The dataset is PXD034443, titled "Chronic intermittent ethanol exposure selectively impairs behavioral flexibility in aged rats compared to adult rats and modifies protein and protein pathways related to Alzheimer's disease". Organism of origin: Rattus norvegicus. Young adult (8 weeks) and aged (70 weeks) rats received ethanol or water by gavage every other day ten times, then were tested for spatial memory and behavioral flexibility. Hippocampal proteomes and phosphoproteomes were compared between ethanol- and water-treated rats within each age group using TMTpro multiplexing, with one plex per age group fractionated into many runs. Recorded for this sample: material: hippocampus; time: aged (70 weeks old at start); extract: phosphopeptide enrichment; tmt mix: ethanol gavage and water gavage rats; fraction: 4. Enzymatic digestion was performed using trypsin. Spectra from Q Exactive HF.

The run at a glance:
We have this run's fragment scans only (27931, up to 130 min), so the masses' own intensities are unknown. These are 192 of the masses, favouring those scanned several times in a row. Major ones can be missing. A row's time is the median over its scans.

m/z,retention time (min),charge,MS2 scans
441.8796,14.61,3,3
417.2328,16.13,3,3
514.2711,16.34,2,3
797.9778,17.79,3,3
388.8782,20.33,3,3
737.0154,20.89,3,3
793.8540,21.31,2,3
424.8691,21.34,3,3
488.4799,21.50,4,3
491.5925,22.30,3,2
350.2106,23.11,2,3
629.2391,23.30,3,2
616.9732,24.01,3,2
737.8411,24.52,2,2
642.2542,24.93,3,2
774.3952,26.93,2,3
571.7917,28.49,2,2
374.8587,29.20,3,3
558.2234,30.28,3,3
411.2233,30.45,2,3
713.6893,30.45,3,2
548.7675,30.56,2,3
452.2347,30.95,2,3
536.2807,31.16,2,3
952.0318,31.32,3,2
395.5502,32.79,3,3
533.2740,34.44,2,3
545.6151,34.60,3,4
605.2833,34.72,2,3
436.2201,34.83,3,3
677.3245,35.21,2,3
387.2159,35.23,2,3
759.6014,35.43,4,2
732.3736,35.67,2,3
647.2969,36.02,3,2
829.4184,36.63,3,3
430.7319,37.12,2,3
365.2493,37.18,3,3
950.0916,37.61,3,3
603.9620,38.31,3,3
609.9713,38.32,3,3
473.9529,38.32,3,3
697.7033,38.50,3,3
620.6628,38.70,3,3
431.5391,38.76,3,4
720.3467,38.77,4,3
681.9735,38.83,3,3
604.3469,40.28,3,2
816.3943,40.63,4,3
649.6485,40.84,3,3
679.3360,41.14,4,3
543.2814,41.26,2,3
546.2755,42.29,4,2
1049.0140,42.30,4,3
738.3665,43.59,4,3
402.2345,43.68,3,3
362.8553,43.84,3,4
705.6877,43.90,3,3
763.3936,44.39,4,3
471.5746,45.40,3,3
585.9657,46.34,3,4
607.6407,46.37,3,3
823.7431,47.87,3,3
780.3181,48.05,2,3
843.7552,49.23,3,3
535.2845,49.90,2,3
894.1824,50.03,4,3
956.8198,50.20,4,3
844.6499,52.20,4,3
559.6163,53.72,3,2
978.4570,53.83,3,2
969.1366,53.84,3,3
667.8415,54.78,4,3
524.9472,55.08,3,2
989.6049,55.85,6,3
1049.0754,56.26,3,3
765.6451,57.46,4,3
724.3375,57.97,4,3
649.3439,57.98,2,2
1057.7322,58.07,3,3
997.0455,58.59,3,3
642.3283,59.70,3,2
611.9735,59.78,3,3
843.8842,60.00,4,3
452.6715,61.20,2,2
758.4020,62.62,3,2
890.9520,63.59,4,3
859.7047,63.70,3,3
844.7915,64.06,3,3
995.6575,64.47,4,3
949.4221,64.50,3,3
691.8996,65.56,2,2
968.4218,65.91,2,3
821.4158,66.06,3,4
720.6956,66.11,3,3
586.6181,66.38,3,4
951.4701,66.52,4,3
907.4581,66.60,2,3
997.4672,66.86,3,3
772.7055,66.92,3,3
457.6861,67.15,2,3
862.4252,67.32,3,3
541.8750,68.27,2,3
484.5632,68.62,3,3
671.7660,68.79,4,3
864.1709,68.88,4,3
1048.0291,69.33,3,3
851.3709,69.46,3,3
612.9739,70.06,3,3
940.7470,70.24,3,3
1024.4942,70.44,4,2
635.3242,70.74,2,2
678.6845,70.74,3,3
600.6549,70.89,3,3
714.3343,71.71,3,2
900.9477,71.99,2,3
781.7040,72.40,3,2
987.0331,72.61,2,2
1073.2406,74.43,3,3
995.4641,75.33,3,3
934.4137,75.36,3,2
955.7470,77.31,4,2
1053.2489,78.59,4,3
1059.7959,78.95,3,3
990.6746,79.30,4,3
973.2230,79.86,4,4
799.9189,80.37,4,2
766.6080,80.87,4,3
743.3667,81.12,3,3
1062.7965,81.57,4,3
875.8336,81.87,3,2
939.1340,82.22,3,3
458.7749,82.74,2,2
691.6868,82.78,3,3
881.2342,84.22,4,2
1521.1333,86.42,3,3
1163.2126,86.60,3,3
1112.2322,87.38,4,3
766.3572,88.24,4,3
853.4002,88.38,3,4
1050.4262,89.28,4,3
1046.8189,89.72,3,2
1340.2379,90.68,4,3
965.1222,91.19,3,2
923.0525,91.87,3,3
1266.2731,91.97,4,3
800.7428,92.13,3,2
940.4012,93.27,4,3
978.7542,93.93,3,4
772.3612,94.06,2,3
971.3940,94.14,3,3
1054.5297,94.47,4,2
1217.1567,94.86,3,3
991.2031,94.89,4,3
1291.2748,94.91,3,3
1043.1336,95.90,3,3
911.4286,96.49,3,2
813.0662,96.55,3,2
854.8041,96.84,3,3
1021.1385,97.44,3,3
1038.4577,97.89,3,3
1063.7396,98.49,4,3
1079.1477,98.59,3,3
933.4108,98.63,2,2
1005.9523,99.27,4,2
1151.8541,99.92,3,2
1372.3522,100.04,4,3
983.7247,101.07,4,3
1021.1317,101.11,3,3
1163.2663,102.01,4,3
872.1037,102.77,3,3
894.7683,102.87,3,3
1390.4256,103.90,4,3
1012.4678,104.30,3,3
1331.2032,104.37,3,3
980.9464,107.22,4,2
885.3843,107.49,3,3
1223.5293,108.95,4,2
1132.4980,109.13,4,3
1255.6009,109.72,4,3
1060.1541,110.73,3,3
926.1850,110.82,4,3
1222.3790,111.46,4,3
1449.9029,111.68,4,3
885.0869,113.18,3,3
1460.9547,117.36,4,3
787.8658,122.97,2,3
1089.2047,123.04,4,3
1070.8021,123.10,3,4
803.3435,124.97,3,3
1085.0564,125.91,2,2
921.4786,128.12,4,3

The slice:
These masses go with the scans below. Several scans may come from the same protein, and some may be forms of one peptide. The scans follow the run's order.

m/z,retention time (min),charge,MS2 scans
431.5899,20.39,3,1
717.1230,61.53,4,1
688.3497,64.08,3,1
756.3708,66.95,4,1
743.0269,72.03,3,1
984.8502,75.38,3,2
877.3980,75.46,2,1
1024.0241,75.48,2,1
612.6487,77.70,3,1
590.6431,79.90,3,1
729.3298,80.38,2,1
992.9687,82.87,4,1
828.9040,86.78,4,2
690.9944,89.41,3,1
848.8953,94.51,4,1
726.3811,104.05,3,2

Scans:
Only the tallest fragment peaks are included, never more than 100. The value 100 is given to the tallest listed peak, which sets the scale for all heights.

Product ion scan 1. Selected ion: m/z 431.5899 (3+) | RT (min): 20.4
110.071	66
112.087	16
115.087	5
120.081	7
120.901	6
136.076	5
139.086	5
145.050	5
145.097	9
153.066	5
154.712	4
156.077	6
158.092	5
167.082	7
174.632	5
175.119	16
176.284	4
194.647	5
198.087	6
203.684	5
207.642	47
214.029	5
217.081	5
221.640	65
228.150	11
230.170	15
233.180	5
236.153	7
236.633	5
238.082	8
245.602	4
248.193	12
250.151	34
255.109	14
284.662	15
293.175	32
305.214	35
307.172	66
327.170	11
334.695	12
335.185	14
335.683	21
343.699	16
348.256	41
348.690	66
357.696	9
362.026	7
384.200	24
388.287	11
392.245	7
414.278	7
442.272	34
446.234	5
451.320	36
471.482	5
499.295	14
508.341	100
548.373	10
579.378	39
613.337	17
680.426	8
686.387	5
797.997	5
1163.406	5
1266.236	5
Interpretation: (+304.21)-HGNTAGK(+304.21) - 99%
Ions assigned:
m/z 110.07: imm. H
m/z 221.64: b1^2
m/z 250.15: b2^2
m/z 305.21: intact tag
m/z 307.17: b3^2
m/z 348.69: b4-H2O^2
m/z 357.70: b4^2
m/z 414.28: a1
m/z 442.27: b1
m/z 451.32: y1
m/z 499.30: b2
m/z 508.34: y2
m/z 579.38: y3
m/z 613.34: b3
m/z 680.43: y4

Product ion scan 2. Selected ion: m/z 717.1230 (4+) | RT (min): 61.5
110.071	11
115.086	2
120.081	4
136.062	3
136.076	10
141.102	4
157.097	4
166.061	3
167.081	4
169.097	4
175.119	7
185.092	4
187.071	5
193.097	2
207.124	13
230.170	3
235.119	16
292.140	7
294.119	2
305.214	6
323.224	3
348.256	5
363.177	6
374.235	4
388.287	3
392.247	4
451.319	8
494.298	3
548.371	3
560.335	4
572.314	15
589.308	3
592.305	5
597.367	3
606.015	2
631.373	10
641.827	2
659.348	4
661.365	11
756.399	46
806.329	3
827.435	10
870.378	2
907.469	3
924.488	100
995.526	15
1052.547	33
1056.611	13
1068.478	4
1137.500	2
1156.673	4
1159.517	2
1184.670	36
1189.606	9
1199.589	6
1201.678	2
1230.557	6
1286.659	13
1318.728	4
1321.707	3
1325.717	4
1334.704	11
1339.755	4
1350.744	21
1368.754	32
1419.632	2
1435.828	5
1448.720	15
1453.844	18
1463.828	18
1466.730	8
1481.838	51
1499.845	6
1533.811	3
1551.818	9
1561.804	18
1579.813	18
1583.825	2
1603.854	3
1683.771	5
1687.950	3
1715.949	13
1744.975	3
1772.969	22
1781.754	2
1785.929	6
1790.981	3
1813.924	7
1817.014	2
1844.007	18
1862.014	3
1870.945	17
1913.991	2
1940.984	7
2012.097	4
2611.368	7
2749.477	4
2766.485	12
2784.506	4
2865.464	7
Interpretation: (+304.21)-ASRPLSAS(+79.97)QPSLPHGAPAPSPAASAR - 75%; (+304.21)-ASRPLS(+79.97)ASQPSLPHGAPAPSPAASAR - 15%; (+304.21)-AS(+79.97)RPLSASQPSLPHGAPAPSPAASAR - 10%
Localization is not certain.
Ions assigned for the leading candidate:
m/z 110.07: imm. H
m/z 141.10: internal AP-CO
m/z 157.10: internal PS-CO
m/z 167.08: internal PS-H2O
m/z 169.10: internal AP
m/z 175.12: y1
m/z 185.09: internal PS
m/z 207.12: internal PH-CO
m/z 235.12: internal PH
m/z 292.14: internal PHG
m/z 305.21: intact tag
m/z 348.26: a1
m/z 363.18: internal PHGA
m/z 494.30: b7^2
m/z 572.31: y6
m/z 589.31: internal PSLPHG
m/z 641.83: b9^2
m/z 659.35: y7
m/z 756.40: y8
m/z 827.44: y9
m/z 907.47: b14^2
m/z 924.49: y10
m/z 995.53: y11
m/z 1052.55: y12
m/z 1056.61: b8-H3PO4
m/z 1184.67: b9-H3PO4
m/z 1189.61: y13
m/z 1286.66: y14
m/z 1368.75: b11-H3PO4
m/z 1448.72: b11-H2O
m/z 1466.73: b11
m/z 1481.84: b12-H3PO4
m/z 1551.82: a12
m/z 1561.80: b12-H2O
m/z 1579.81: b12
m/z 1583.83: y17
m/z 1715.95: b14-H3PO4
m/z 1772.97: b15-H3PO4
m/z 1785.93: a14
m/z 1813.92: b14
m/z 1844.01: b16-H3PO4
m/z 1870.95: b15
m/z 2012.10: b18-H3PO4
m/z 2865.46: p

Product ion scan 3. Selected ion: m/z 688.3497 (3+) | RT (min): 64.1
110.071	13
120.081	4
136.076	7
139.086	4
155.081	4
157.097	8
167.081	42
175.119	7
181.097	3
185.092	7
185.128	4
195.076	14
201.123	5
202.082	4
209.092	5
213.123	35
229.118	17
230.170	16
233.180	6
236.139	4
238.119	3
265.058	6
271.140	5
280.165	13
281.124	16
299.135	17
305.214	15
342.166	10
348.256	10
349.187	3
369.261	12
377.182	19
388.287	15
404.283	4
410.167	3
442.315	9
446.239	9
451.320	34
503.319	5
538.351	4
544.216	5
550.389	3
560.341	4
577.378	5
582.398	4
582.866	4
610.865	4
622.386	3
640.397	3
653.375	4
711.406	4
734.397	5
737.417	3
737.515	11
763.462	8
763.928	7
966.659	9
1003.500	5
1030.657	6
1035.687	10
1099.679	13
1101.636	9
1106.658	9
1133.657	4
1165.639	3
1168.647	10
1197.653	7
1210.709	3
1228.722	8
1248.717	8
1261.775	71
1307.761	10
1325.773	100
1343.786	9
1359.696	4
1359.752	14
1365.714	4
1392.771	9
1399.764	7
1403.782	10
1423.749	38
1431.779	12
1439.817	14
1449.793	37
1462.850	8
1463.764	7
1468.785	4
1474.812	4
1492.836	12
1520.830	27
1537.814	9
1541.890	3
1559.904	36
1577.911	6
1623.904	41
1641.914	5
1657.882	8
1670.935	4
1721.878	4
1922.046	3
Interpretation: (+42.01)-AVEPSNPES(+79.97)M(+15.99)K(+304.21)K(+304.21) - 98%
Ions assigned:
m/z 185.13: a2
m/z 213.12: b2
m/z 281.12: internal PSN-H2O
m/z 299.14: internal PSN
m/z 305.21: intact tag
m/z 342.17: b3
m/z 442.32: y2^2
m/z 451.32: y1
m/z 763.93: y8-H3PO4^2
m/z 966.66: y3-CH4SO
m/z 1030.66: y3
m/z 1099.68: y4-H3PO4
m/z 1133.66: y4-CH4SO
m/z 1197.65: y4
m/z 1228.72: y5-H3PO4
m/z 1325.77: y6-H3PO4
m/z 1359.75: y6-CH4SO
m/z 1423.75: y6
m/z 1439.82: y7-H3PO4
m/z 1623.90: y9-H3PO4
m/z 1657.88: y9-CH4SO
m/z 1721.88: y9

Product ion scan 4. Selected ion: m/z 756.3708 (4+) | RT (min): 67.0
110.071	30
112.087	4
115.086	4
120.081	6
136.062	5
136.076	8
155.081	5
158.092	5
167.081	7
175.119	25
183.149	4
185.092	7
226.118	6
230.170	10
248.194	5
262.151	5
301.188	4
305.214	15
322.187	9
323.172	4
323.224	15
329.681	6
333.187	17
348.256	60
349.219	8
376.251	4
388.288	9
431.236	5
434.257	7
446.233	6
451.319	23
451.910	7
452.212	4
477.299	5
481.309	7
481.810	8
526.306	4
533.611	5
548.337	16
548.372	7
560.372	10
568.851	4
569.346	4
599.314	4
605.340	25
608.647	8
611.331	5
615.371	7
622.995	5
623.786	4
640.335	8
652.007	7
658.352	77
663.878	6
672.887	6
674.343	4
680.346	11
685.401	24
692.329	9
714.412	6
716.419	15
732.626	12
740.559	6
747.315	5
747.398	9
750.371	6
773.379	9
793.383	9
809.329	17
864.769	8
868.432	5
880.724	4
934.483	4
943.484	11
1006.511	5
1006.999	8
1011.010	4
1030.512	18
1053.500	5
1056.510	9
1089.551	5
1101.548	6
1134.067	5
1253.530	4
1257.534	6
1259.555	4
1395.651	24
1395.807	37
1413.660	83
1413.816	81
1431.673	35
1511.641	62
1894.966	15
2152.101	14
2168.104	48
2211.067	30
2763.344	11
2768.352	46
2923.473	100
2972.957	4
Interpretation: (+304.21)-TAAPS(+79.97)PDRRDSASPGAASGLDPLDSAR - 65%; (+304.21)-TAAPSPDRRDSAS(+79.97)PGAASGLDPLDSAR - 20%
Localization is not certain.
Ions assigned for the leading candidate:
m/z 112.09: imm. R-NH3
m/z 158.09: y1-NH3
m/z 175.12: y1
m/z 305.21: intact tag
m/z 329.68: y6^2
m/z 333.19: y3
m/z 446.23: b9^3
m/z 477.30: b2
m/z 548.34: b3
m/z 640.34: y6-H2O
m/z 658.35: y6
m/z 714.41: b5-H3PO4
m/z 773.38: y7
m/z 943.48: y9
m/z 1030.51: y10
m/z 1101.55: y11
m/z 1134.07: b21-H3PO4^2
m/z 1894.97: b17-H3PO4
m/z 2152.10: b20-H3PO4
m/z 2211.07: y22

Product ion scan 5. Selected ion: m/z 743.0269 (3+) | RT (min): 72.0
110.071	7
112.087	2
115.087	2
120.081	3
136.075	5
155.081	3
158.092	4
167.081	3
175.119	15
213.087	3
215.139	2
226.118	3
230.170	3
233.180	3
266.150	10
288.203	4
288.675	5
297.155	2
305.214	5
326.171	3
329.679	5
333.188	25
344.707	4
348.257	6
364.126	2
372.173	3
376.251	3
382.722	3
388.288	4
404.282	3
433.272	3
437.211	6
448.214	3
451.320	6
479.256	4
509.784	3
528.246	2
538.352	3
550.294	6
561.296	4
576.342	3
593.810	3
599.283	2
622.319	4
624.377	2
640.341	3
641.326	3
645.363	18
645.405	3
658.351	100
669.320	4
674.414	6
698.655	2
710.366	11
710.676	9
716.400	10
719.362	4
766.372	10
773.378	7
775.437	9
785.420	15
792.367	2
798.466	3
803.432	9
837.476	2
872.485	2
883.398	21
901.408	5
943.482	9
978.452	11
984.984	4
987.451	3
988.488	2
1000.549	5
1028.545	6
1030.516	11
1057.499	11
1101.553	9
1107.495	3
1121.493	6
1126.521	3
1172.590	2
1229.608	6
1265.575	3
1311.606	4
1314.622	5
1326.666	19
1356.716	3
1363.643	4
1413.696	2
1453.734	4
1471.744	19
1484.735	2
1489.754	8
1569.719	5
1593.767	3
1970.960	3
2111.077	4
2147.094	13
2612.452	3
Interpretation: (+304.21)-RDS(+79.97)ASPGAASGLDPLDSAR - 99%
Ions assigned:
m/z 112.09: imm. R-NH3
m/z 155.08: internal PG
m/z 158.09: y1-NH3
m/z 175.12: y1
m/z 213.09: internal DP
m/z 226.12: internal PGA
m/z 288.68: b2^2
m/z 297.16: internal PGAA
m/z 305.21: intact tag
m/z 326.17: internal LDP
m/z 329.68: y6^2
m/z 333.19: y3
m/z 372.17: b3^2
m/z 448.21: y4
m/z 479.26: b7-H3PO4^2
m/z 528.25: b7^2
m/z 550.29: b9-H3PO4^2
m/z 561.30: y5
m/z 576.34: b2
m/z 593.81: b10-H3PO4^2
m/z 599.28: b9^2
m/z 622.32: b11-H3PO4^2
m/z 640.34: y6-H2O
m/z 641.33: y6-NH3
m/z 645.36: b3-H3PO4
m/z 658.35: y6
m/z 710.37: p-H3PO4^3
m/z 716.40: b4-H3PO4
m/z 773.38: y7
m/z 803.43: b5-H3PO4
m/z 883.40: b5-H2O
m/z 901.41: b5
m/z 943.48: y9
m/z 1028.55: b8-H3PO4
m/z 1030.52: y10
m/z 1101.55: y11
m/z 1126.52: b8
m/z 1172.59: y12
m/z 1229.61: y13
m/z 1326.67: y14
m/z 1356.72: b12-H3PO4
m/z 1413.70: y15
m/z 1471.74: b13-H3PO4
m/z 1484.74: y16
m/z 1569.72: b13

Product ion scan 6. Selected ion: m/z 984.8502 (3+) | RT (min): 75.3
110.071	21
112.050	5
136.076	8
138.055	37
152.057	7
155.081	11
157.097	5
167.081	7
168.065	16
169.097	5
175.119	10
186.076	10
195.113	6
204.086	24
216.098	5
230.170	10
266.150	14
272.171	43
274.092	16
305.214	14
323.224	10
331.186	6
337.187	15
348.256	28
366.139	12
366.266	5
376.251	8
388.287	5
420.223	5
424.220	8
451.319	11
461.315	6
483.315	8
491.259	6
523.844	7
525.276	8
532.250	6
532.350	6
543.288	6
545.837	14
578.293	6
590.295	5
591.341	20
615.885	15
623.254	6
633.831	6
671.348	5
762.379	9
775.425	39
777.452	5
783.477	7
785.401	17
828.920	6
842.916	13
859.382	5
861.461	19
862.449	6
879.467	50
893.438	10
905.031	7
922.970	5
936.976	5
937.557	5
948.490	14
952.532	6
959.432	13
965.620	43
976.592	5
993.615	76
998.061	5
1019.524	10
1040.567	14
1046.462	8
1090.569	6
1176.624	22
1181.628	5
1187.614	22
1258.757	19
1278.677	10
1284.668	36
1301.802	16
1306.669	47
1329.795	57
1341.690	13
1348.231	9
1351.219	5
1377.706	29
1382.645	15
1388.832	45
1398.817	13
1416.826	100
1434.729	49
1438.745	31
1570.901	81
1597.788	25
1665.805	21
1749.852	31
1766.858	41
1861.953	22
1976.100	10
Interpretation: (+304.21)-RAPPGPLPPAASPGPPAASPPAAPSS(+79.97)PR - 70%; (+304.21)-RAPPGPLPPAASPGPPAAS(+79.97)PPAAPSSPR - 25%
Localization is not certain.
Ions assigned for the leading candidate:
m/z 155.08: internal PG
m/z 169.10: internal AP
m/z 175.12: y1
m/z 195.11: internal PP
m/z 266.15: internal APP
m/z 272.17: y2
m/z 305.21: intact tag
m/z 337.19: internal PPAA
m/z 420.22: internal PGPPA
m/z 424.22: internal PPAAS
m/z 461.32: b1
m/z 491.26: internal PGPPAA
m/z 525.28: y5-H3PO4
m/z 532.35: b2
m/z 545.84: b8^2
m/z 623.25: y5
m/z 671.35: y15-H3PO4^2
m/z 783.48: b5
m/z 861.46: y9-H3PO4
m/z 948.49: y10-H3PO4
m/z 959.43: y9
m/z 965.62: a7
m/z 976.59: b7-NH3
m/z 993.62: b7
m/z 1019.52: y11-H3PO4
m/z 1046.46: y10
m/z 1090.57: y12-H3PO4
m/z 1187.61: y13-H3PO4
m/z 1258.76: b10
m/z 1284.67: y14-H3PO4
m/z 1301.80: a11
m/z 1329.80: b11
m/z 1341.69: y15-H3PO4
m/z 1382.65: y14
m/z 1388.83: a12
m/z 1398.82: b12-H2O
m/z 1416.83: b12
m/z 1438.75: y16-H3PO4
m/z 1570.90: b14
m/z 1861.95: y21-H3PO4
m/z 1976.10: b19-H2O

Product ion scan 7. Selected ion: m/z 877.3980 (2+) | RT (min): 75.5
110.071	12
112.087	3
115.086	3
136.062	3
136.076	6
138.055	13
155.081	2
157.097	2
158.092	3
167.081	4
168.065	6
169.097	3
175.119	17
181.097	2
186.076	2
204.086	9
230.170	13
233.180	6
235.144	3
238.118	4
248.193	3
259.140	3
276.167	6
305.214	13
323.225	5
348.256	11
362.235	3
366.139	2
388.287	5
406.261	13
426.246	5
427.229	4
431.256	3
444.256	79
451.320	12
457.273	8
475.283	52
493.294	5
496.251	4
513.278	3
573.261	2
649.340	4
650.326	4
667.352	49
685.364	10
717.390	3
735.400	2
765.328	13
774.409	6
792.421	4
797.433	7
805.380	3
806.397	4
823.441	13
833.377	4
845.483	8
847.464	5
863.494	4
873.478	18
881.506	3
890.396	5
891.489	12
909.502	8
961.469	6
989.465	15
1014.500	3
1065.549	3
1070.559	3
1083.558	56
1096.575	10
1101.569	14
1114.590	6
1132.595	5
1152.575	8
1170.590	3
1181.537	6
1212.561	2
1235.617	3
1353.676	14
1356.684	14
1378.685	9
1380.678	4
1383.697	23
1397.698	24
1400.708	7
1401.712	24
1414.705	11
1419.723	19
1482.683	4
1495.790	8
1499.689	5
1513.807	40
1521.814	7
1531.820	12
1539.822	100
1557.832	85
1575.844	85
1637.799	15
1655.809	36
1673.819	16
Interpretation: (+304.21)-TS(+79.97)PYGVPGS(+79.97)PATR - 99%
Ions assigned:
m/z 112.09: imm. R-NH3
m/z 136.08: imm. Y
m/z 158.09: y1-NH3
m/z 175.12: y1
m/z 259.14: y2-NH3
m/z 276.17: y2
m/z 305.21: intact tag
m/z 406.26: b1
m/z 426.25: y4-H2O
m/z 427.23: y4-NH3
m/z 444.26: y4
m/z 475.28: b2-H3PO4
m/z 513.28: y5-H3PO4
m/z 573.26: b2
m/z 667.35: y7-H3PO4
m/z 735.40: b4-H3PO4
m/z 765.33: y7
m/z 792.42: b5-H3PO4
m/z 805.38: a4
m/z 823.44: y9-H3PO4
m/z 833.38: b4
m/z 890.40: b5
m/z 891.49: b6-H3PO4
m/z 961.47: a6
m/z 989.47: b6
m/z 1083.56: y11-H3PO4
m/z 1181.54: y11
m/z 1212.56: b9-H3PO4

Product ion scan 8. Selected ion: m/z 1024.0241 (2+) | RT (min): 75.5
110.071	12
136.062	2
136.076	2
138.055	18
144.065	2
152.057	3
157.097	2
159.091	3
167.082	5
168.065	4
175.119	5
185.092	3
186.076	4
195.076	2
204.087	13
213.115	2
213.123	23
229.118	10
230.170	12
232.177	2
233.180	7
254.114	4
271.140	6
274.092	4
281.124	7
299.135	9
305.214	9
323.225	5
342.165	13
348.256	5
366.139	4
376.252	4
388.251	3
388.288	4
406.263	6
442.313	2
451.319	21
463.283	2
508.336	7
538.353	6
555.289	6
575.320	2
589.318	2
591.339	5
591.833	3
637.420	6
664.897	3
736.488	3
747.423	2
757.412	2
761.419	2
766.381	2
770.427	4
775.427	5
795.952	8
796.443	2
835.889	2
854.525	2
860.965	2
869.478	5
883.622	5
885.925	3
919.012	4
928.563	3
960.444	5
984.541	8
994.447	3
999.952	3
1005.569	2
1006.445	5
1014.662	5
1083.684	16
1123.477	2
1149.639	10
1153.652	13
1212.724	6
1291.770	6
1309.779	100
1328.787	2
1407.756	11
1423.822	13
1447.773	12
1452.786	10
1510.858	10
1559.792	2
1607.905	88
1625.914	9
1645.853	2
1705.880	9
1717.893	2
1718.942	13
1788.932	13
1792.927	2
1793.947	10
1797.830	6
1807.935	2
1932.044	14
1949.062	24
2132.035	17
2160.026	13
Against scan 3, the neutral mass is about 15.99 Da lighter. The peaks in common include that scan's b2, b3 and y1. Moved by the same mass: scan 3's y3 to 1014.66, y6 to 1407.76, y9 to 1705.88.
Interpretation: (+42.01)-AVEPSNPES(+79.97)MK(+304.21)K(+304.21) - 99%
Ions assigned:
m/z 213.12: b2
m/z 281.12: internal PSN-H2O
m/z 299.14: internal PSN
m/z 305.21: intact tag
m/z 342.17: b3
m/z 451.32: y1
m/z 883.62: y2
m/z 1014.66: y3
m/z 1083.68: y4-H3PO4
m/z 1212.72: y5-H3PO4
m/z 1309.78: y6-H3PO4
m/z 1407.76: y6
m/z 1423.82: y7-H3PO4
m/z 1510.86: y8-H3PO4
m/z 1607.91: y9-H3PO4
m/z 1705.88: y9

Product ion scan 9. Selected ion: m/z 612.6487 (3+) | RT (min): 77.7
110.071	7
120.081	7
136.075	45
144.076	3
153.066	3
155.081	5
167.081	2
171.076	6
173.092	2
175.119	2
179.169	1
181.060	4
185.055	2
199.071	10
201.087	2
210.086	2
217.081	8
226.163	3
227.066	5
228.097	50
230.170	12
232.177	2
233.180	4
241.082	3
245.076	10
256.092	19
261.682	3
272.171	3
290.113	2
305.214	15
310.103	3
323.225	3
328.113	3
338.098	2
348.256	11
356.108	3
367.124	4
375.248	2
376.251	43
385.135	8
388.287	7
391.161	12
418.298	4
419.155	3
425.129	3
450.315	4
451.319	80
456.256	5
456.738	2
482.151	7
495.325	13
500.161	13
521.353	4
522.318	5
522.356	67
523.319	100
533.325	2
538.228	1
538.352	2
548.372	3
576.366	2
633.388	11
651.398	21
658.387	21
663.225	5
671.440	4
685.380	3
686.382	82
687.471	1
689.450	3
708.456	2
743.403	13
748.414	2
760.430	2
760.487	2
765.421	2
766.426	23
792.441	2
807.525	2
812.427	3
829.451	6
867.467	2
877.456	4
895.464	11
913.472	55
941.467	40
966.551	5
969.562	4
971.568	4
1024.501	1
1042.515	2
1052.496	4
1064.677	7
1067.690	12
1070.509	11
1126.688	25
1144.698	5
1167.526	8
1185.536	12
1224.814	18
Interpretation: (+304.21)-AFYGS(-18.01)EEDEAK(+304.21) - 80%; (+304.21)-AFYGSE(-18.01)EDEAK(+304.21) - 10%
Localization is not certain.
Ions assigned for the leading candidate:
m/z 120.08: imm. F
m/z 136.08: imm. Y
m/z 171.08: internal S(-18.01)E-CO
m/z 173.09: internal EA-CO
m/z 181.06: internal S(-18.01)E-H2O
m/z 199.07: internal S(-18.01)E
m/z 201.09: internal EA
m/z 217.08: internal ED-CO
m/z 226.16: y1^2
m/z 227.07: internal ED-H2O
m/z 245.08: internal ED
m/z 256.09: internal GS(-18.01)E
m/z 261.68: y2^2
m/z 290.11: internal YGS(-18.01)
m/z 305.21: intact tag
m/z 310.10: internal S(-18.01)EE-H2O
m/z 328.11: internal S(-18.01)EE
m/z 348.26: a1
m/z 376.25: b1
m/z 385.14: internal GS(-18.01)EE
m/z 419.16: internal YGS(-18.01)E
m/z 451.32: y1
m/z 495.33: a2
m/z 522.36: y2
m/z 523.32: b2
m/z 633.39: y3-H2O
m/z 651.40: y3
m/z 658.39: a3
m/z 686.38: b3
m/z 743.40: b4
m/z 748.41: y4-H2O
m/z 766.43: y4
m/z 812.43: b5
m/z 877.46: y5-H2O
m/z 895.46: y5
m/z 913.47: a6
m/z 941.47: b6
m/z 1024.50: y6
m/z 1042.52: a7
m/z 1052.50: b7-H2O
m/z 1070.51: b7
m/z 1167.53: b8-H2O
m/z 1185.54: b8

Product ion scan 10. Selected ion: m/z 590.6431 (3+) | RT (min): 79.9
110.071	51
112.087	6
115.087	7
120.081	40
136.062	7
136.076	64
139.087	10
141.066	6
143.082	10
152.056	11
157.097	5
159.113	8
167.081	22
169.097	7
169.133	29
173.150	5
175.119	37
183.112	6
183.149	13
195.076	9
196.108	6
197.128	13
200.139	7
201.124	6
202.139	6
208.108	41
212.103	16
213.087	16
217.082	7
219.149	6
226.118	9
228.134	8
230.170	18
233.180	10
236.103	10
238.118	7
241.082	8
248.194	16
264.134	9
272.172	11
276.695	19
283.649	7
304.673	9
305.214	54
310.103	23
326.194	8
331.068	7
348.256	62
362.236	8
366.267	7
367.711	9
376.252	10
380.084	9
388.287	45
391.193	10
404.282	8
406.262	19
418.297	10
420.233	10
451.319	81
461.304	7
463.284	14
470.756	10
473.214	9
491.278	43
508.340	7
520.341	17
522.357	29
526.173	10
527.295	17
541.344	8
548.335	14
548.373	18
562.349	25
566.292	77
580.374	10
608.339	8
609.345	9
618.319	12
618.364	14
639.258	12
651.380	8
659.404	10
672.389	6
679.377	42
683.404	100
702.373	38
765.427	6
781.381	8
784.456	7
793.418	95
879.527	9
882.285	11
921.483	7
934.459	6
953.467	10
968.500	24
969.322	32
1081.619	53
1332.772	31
Interpretation: (+304.21)-TC(+57.02)INPVYS(+79.97)K(+304.21) - 99%
Ions assigned:
m/z 136.08: imm. Y
m/z 305.21: intact tag
m/z 391.19: y3^2
m/z 406.26: b1
m/z 451.32: y1
m/z 520.34: y2-H3PO4
m/z 566.29: b2
m/z 618.32: y2
m/z 651.38: a3
m/z 679.38: b3
m/z 683.40: y3-H3PO4
m/z 765.43: a4
m/z 781.38: y3
m/z 793.42: b4
m/z 879.53: y5-H3PO4

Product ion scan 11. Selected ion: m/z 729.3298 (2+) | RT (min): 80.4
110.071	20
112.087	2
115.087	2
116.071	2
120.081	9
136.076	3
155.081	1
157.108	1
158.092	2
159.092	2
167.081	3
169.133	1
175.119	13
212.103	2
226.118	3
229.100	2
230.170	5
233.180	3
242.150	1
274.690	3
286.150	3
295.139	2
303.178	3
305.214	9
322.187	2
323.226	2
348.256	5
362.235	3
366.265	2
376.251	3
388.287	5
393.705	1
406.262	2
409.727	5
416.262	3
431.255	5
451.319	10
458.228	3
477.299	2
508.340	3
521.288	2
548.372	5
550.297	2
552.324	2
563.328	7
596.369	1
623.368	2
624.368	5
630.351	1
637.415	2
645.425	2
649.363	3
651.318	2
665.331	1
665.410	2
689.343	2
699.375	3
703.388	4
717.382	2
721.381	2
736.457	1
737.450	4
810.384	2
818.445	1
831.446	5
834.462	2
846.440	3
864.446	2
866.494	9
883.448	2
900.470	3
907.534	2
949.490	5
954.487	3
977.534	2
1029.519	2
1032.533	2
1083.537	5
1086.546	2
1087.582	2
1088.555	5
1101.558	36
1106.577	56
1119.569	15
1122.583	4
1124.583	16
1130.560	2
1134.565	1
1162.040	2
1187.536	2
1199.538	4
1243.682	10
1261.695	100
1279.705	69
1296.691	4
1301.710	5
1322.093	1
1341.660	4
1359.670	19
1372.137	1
Interpretation: (+304.21)-GS(+79.97)QAS(+79.97)FLQR - 90%
Ions assigned:
m/z 112.09: imm. R-NH3
m/z 120.08: imm. F
m/z 157.11: y1-H2O
m/z 158.09: y1-NH3
m/z 175.12: y1
m/z 286.15: y2-NH3
m/z 303.18: y2
m/z 305.21: intact tag
m/z 362.24: b1
m/z 416.26: y3
m/z 431.26: b2-H3PO4
m/z 563.33: y4
m/z 630.35: b4-H3PO4
m/z 703.39: y6-H3PO4
m/z 831.45: y7-H3PO4
Further peaks fit a co-eluting peptide: (+304.21)-TEWLDGK(+304.21) [z=2] - y1 451.32, y2 508.34, y3 623.37, b3 721.38, b4 834.46, b5 949.49

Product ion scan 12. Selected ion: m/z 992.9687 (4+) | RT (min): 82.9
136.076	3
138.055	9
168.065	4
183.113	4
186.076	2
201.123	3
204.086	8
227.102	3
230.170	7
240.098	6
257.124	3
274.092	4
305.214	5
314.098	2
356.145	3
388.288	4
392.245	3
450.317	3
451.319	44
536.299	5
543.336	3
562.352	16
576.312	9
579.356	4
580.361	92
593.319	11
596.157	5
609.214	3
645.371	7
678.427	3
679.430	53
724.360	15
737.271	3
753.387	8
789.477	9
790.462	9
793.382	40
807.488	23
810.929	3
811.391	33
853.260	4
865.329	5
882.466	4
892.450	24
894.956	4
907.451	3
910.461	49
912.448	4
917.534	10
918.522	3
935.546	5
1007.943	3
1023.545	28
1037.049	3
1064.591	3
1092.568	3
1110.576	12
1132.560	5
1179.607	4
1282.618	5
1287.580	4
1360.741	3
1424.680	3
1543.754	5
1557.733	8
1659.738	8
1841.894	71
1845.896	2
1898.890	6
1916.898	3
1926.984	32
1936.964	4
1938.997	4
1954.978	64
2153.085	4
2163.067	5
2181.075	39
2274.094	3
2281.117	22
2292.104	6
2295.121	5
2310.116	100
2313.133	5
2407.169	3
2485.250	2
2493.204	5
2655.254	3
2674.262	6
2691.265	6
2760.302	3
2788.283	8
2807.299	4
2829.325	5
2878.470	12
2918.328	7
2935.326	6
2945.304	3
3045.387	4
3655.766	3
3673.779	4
Interpretation: (+304.21)-SGSGMSVISSSSADQRLPEEPS(+79.97)SEDEQQVEK(+304.21) - 70%; (+304.21)-SGSGMSVISSSSADQRLPEEPSS(+79.97)EDEQQVEK(+304.21) - 30%
Localization is not certain.
Ions assigned for the leading candidate:
m/z 183.11: internal IS-H2O
m/z 201.12: internal IS
m/z 227.10: internal PE
m/z 257.12: internal QQ
m/z 305.21: intact tag
m/z 356.15: internal PEE
m/z 392.25: b1
m/z 451.32: y1
m/z 536.30: b3
m/z 562.35: y2-H2O
m/z 580.36: y2
m/z 593.32: b4
m/z 596.16: internal PS(+79.97)SED
m/z 679.43: y3
m/z 724.36: b5
m/z 789.48: y4-H2O
m/z 790.46: y4-NH3
m/z 793.38: b6-H2O
m/z 807.49: y4
m/z 811.39: b6
m/z 882.47: a7
m/z 892.45: b7-H2O
m/z 910.46: b7
m/z 912.45: b16-H2O^2
m/z 917.53: y5-H2O
m/z 918.52: y5-NH3
m/z 935.55: y5
m/z 1007.94: y14^2
m/z 1023.55: b8
m/z 1064.59: y6
m/z 1092.57: b9-H2O
m/z 1110.58: b9
m/z 1179.61: y7
m/z 1287.58: b22^2
m/z 1557.73: b14
m/z 1659.74: y11
m/z 1841.89: b16
m/z 1916.90: y14-H3PO4
m/z 1926.98: a17
m/z 1936.96: b17-H2O
m/z 1954.98: b17
m/z 2153.09: a19
m/z 2163.07: b19-H2O
m/z 2181.08: b19
m/z 2292.10: b20-H2O
m/z 2310.12: b20
m/z 2407.17: b21
m/z 2674.26: y21-H3PO4
m/z 2807.30: b25-H3PO4

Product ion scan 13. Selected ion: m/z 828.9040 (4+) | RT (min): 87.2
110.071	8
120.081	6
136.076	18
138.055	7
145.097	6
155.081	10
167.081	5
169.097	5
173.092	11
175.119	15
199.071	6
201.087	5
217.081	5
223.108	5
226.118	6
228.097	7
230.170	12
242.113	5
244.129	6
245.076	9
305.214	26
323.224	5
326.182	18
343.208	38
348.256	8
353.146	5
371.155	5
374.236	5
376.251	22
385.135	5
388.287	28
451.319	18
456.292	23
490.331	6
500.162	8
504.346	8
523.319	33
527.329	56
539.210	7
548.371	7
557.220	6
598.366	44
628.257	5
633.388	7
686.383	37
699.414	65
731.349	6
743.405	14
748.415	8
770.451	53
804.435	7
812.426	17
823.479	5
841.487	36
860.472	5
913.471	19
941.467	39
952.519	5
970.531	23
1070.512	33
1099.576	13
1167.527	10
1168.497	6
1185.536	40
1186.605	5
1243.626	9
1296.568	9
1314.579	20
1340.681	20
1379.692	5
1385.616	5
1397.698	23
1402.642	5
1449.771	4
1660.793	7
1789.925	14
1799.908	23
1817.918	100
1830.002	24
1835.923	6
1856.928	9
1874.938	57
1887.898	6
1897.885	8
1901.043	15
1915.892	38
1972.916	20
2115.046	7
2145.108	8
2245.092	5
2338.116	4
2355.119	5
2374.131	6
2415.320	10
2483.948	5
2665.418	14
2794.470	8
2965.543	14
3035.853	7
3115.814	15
Interpretation: (+304.21)-AFYGS(+79.97)EEDEAK(+304.21)GPGSEEAATAALPAR - 99%
Ions assigned:
m/z 120.08: imm. F
m/z 136.08: imm. Y
m/z 145.10: internal AT-CO
m/z 155.08: internal GP
m/z 169.10: internal PA
m/z 173.09: internal AT
m/z 175.12: y1
m/z 199.07: internal SE-H2O
m/z 201.09: internal EA
m/z 217.08: internal SE
m/z 226.12: internal AAT-H2O
m/z 242.11: internal PGS
m/z 244.13: internal AAT
m/z 245.08: internal ED
m/z 305.21: intact tag
m/z 326.18: y3-NH3
m/z 343.21: y3
m/z 348.26: a1
m/z 371.16: internal PGSE
m/z 376.25: b1
m/z 456.29: y4
m/z 490.33: internal K(+304.21)G
m/z 504.35: internal AK(+304.21)
m/z 523.32: b2
m/z 527.33: y5
m/z 598.37: y6
m/z 633.39: internal EAK(+304.21)
m/z 686.38: b3
m/z 699.41: y7
m/z 743.41: b4
m/z 748.42: internal DEAK(+304.21)
m/z 770.45: y8
m/z 812.43: b5-H3PO4
m/z 823.48: y9-H2O
m/z 841.49: y9
m/z 941.47: b6-H3PO4
m/z 952.52: y10-H2O
m/z 970.53: y10
m/z 1070.51: b7-H3PO4
m/z 1099.58: y11
m/z 1168.50: b7
m/z 1185.54: b8-H3PO4
m/z 1186.61: y12
m/z 1243.63: y13
m/z 1314.58: b9-H3PO4
m/z 1340.68: y14
m/z 1379.69: y15-H2O
m/z 1385.62: b10-H3PO4
m/z 1397.70: y15
m/z 1817.92: b11-H3PO4
m/z 1830.00: y16
m/z 1874.94: b12-H3PO4
m/z 1887.90: a11
m/z 1897.89: b11-H2O
m/z 1901.04: y17
m/z 1915.89: b11
m/z 1972.92: b12
m/z 2145.11: y19
m/z 2245.09: b16-H3PO4
m/z 2374.13: b17-H3PO4

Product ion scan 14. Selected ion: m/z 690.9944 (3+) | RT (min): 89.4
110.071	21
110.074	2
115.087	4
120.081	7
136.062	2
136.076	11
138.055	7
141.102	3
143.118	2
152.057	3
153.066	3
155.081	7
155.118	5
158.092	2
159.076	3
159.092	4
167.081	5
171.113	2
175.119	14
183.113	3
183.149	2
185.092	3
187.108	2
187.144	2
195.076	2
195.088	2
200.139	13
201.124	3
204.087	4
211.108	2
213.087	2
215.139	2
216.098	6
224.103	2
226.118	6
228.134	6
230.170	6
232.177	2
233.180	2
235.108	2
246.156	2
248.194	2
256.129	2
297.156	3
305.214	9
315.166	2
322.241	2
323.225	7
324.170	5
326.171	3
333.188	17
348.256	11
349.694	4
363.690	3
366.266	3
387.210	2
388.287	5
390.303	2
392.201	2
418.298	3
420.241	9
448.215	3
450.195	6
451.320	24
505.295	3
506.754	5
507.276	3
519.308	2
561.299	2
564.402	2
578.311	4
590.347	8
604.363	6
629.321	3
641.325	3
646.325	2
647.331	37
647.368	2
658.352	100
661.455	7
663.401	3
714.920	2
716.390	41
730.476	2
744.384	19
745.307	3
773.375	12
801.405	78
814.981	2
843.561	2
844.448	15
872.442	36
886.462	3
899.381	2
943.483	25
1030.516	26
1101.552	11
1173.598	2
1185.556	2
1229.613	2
Against scan 5, the neutral mass is about 156.10 Da lighter. Recurring here: that scan's y4, y5, y6, y7, y9, y10, y11 and y13. Moved by the same mass: scan 5's b2 to 420.24 (b1 here), b5 to 745.31 (b4 here).
Interpretation: (+304.21)-DSAS(+79.97)PGAASGLDPLDSAR - 99%
Ions assigned:
m/z 143.12: internal GL-CO
m/z 155.08: internal PG
m/z 158.09: y1-NH3
m/z 159.08: internal SA
m/z 171.11: internal GL
m/z 175.12: y1
m/z 185.09: internal DP-CO
m/z 213.09: internal DP
m/z 216.10: y4-NH3^2
m/z 226.12: internal PGA
m/z 246.16: y2
m/z 297.16: internal PGAA
m/z 305.21: intact tag
m/z 326.17: internal LDP
m/z 333.19: y3
m/z 420.24: b1
m/z 448.22: y4
m/z 506.75: y10-H2O^2
m/z 507.28: b2
m/z 561.30: y5
m/z 578.31: b3
m/z 641.33: y6-NH3
m/z 647.33: b4-H3PO4
m/z 658.35: y6
m/z 744.38: b5-H3PO4
m/z 745.31: b4
m/z 773.38: y7
m/z 801.41: b6-H3PO4
m/z 872.44: b7-H3PO4
m/z 886.46: y8
m/z 899.38: b6
m/z 943.48: y9
m/z 1030.52: y10
m/z 1101.55: y11
m/z 1229.61: y13

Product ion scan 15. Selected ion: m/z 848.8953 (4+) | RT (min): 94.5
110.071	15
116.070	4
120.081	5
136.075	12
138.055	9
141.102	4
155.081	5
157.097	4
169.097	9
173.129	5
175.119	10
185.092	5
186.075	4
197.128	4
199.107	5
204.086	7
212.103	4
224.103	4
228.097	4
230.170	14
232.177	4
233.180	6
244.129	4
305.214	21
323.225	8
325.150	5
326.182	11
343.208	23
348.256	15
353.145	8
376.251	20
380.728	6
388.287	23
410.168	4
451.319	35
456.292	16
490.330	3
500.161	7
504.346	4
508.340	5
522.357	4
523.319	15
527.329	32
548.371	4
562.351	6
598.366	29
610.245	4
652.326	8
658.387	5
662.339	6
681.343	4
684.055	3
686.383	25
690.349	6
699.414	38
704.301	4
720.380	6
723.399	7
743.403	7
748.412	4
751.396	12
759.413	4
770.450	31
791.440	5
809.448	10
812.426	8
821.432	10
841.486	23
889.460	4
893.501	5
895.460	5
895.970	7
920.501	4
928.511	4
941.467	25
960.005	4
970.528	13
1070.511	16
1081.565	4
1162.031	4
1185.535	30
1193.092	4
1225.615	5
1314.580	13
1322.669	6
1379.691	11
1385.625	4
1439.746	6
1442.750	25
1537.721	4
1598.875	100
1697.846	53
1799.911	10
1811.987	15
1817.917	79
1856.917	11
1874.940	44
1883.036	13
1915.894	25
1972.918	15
Against scan 13, the neutral mass is about 79.97 Da heavier. Recurring here: scan 13's y3, y4, y5, y6, y7, y8, y9 and y10.
Interpretation: (+304.21)-AFYGS(+79.97)EEDEAK(+304.21)GPGS(+79.97)EEAATAALPAR - 99%
Ions assigned:
m/z 120.08: imm. F
m/z 136.08: imm. Y
m/z 141.10: internal PA-CO
m/z 155.08: internal GP
m/z 169.10: internal PA
m/z 175.12: y1
m/z 212.10: internal GPG
m/z 244.13: internal AAT
m/z 305.21: intact tag
m/z 326.18: y3-NH3
m/z 343.21: y3
m/z 348.26: a1
m/z 376.25: b1
m/z 456.29: y4
m/z 490.33: internal K(+304.21)G
m/z 504.35: internal AK(+304.21)
m/z 523.32: b2
m/z 527.33: y5
m/z 598.37: y6
m/z 658.39: a3
m/z 686.38: b3
m/z 690.35: y15-H3PO4^2
m/z 699.41: y7
m/z 743.40: b4
m/z 748.41: internal DEAK(+304.21)
m/z 770.45: y8
m/z 812.43: b5-H3PO4
m/z 841.49: y9
m/z 941.47: b6-H3PO4
m/z 970.53: y10
m/z 1070.51: b7-H3PO4
m/z 1081.57: y11-H2O
m/z 1185.54: b8-H3PO4
m/z 1193.09: y21-H3PO4^2
m/z 1225.62: y13-H3PO4
m/z 1314.58: b9-H3PO4
m/z 1322.67: y14-H3PO4
m/z 1379.69: y15-H3PO4
m/z 1385.63: b10-H3PO4
m/z 1811.99: y16-H3PO4
m/z 1817.92: b11-H3PO4
m/z 1874.94: b12-H3PO4
m/z 1883.04: y17-H3PO4
m/z 1915.89: b11
m/z 1972.92: b12

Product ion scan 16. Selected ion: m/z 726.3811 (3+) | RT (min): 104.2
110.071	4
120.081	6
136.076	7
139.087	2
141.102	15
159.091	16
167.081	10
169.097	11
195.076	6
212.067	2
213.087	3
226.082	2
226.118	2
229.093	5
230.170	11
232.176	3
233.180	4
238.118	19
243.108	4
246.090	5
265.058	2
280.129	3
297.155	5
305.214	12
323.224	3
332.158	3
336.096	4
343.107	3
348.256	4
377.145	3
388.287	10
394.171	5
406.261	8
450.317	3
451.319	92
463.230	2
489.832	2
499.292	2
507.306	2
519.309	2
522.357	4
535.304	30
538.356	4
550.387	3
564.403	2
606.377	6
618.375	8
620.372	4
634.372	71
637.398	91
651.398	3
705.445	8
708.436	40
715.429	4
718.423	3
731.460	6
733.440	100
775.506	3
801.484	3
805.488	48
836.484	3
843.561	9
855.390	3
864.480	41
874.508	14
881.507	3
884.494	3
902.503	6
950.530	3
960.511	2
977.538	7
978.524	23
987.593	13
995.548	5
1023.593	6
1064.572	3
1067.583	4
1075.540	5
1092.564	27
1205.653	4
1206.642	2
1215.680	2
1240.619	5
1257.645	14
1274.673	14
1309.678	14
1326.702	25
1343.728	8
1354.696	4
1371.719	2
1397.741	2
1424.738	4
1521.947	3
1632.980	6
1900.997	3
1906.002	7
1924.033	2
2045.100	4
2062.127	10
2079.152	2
Interpretation: (+304.21)-TEVVMNNLS(+79.97)PAWK(+304.21) - 99%
Ions assigned:
m/z 141.10: internal PA-CO
m/z 159.09: imm. W
m/z 169.10: internal PA
m/z 229.09: internal NN
m/z 246.09: internal MN
m/z 265.06: internal S(+79.97)P
m/z 305.21: intact tag
m/z 336.10: internal S(+79.97)PA
m/z 406.26: b1
m/z 451.32: y1
m/z 507.31: a2
m/z 535.30: b2
m/z 606.38: a3
m/z 620.37: y2-NH3
m/z 634.37: b3
m/z 637.40: y2
m/z 705.45: a4
m/z 708.44: y3
m/z 715.43: b4-H2O
m/z 733.44: b4
m/z 805.49: y4
m/z 836.48: a5
m/z 864.48: b5
m/z 874.51: y5-H3PO4
m/z 950.53: a6
m/z 960.51: b6-H2O
m/z 978.52: b6
m/z 987.59: y6-H3PO4
m/z 1064.57: a7
m/z 1075.54: b7-NH3
m/z 1092.56: b7
m/z 1205.65: b8
m/z 1215.68: y8-H3PO4
m/z 1274.67: b9-H3PO4
m/z 1371.72: b10-H3PO4

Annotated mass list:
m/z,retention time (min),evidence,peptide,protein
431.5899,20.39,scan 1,(+304.21)-HGNTAGK(+304.21),Cpne4
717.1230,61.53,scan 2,(+304.21)-ASRPLSAS(+79.97)QPSLPHGAPAPSPAASAR (site uncertain),Hcn2
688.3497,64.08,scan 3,(+42.01)-AVEPSNPES(+79.97)M(+15.99)K(+304.21)K(+304.21),Cpne4
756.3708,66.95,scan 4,(+304.21)-TAAPS(+79.97)PDRRDSASPGAASGLDPLDSAR (site uncertain),Hcn2
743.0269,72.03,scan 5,(+304.21)-RDS(+79.97)ASPGAASGLDPLDSAR,Hcn2
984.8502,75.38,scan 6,(+304.21)-RAPPGPLPPAASPGPPAASPPAAPSS(+79.97)PR (site uncertain),Hcn2
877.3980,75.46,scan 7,(+304.21)-TS(+79.97)PYGVPGS(+79.97)PATR,Hcn2
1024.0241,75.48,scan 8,(+42.01)-AVEPSNPES(+79.97)MK(+304.21)K(+304.21),Cpne4
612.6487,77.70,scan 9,(+304.21)-AFYGS(-18.01)EEDEAK(+304.21) (site uncertain),Ap3b2
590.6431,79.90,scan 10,(+304.21)-TC(+57.02)INPVYS(+79.97)K(+304.21),Cpne4
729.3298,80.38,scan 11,(+304.21)-GS(+79.97)QAS(+79.97)FLQR,Hcn2
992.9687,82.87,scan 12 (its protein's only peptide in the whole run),(+304.21)-SGSGMSVISSSSADQRLPEEPS(+79.97)SEDEQQVEK(+304.21) (site uncertain),Itsn1 (rests on one peptide)
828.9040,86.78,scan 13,(+304.21)-AFYGS(+79.97)EEDEAK(+304.21)GPGSEEAATAALPAR,Ap3b2
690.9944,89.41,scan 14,(+304.21)-DSAS(+79.97)PGAASGLDPLDSAR,Hcn2
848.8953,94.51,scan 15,(+304.21)-AFYGS(+79.97)EEDEAK(+304.21)GPGS(+79.97)EEAATAALPAR,Ap3b2
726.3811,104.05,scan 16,(+304.21)-TEVVMNNLS(+79.97)PAWK(+304.21),Cpne4

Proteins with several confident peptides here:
- Scans 1, 3, 8, 10 and 16: 4 peptides of Copine 4 (Cpne4, A0ABK0LVU1). These scans cover residues 2-13, 87-95, 152-158 and 214-226 of its 575 residues.
- Scans 2, 4, 5, 6, 7, 11 and 14: 7 peptides of Potassium/sodium hyperpolarization-activated cyclic nucleotide-gated channel 2 (Hcn2, Q9JKA9). These scans cover residues 130-138, 732-759, 763-775, 788-813 and 830-856 of its 863 residues.
- Scans 9, 13 and 15: 2 peptides of AP-3 complex subunit beta (Ap3b2, A0ABK0LE23). These scans cover residues 311-336 of its 1125 residues.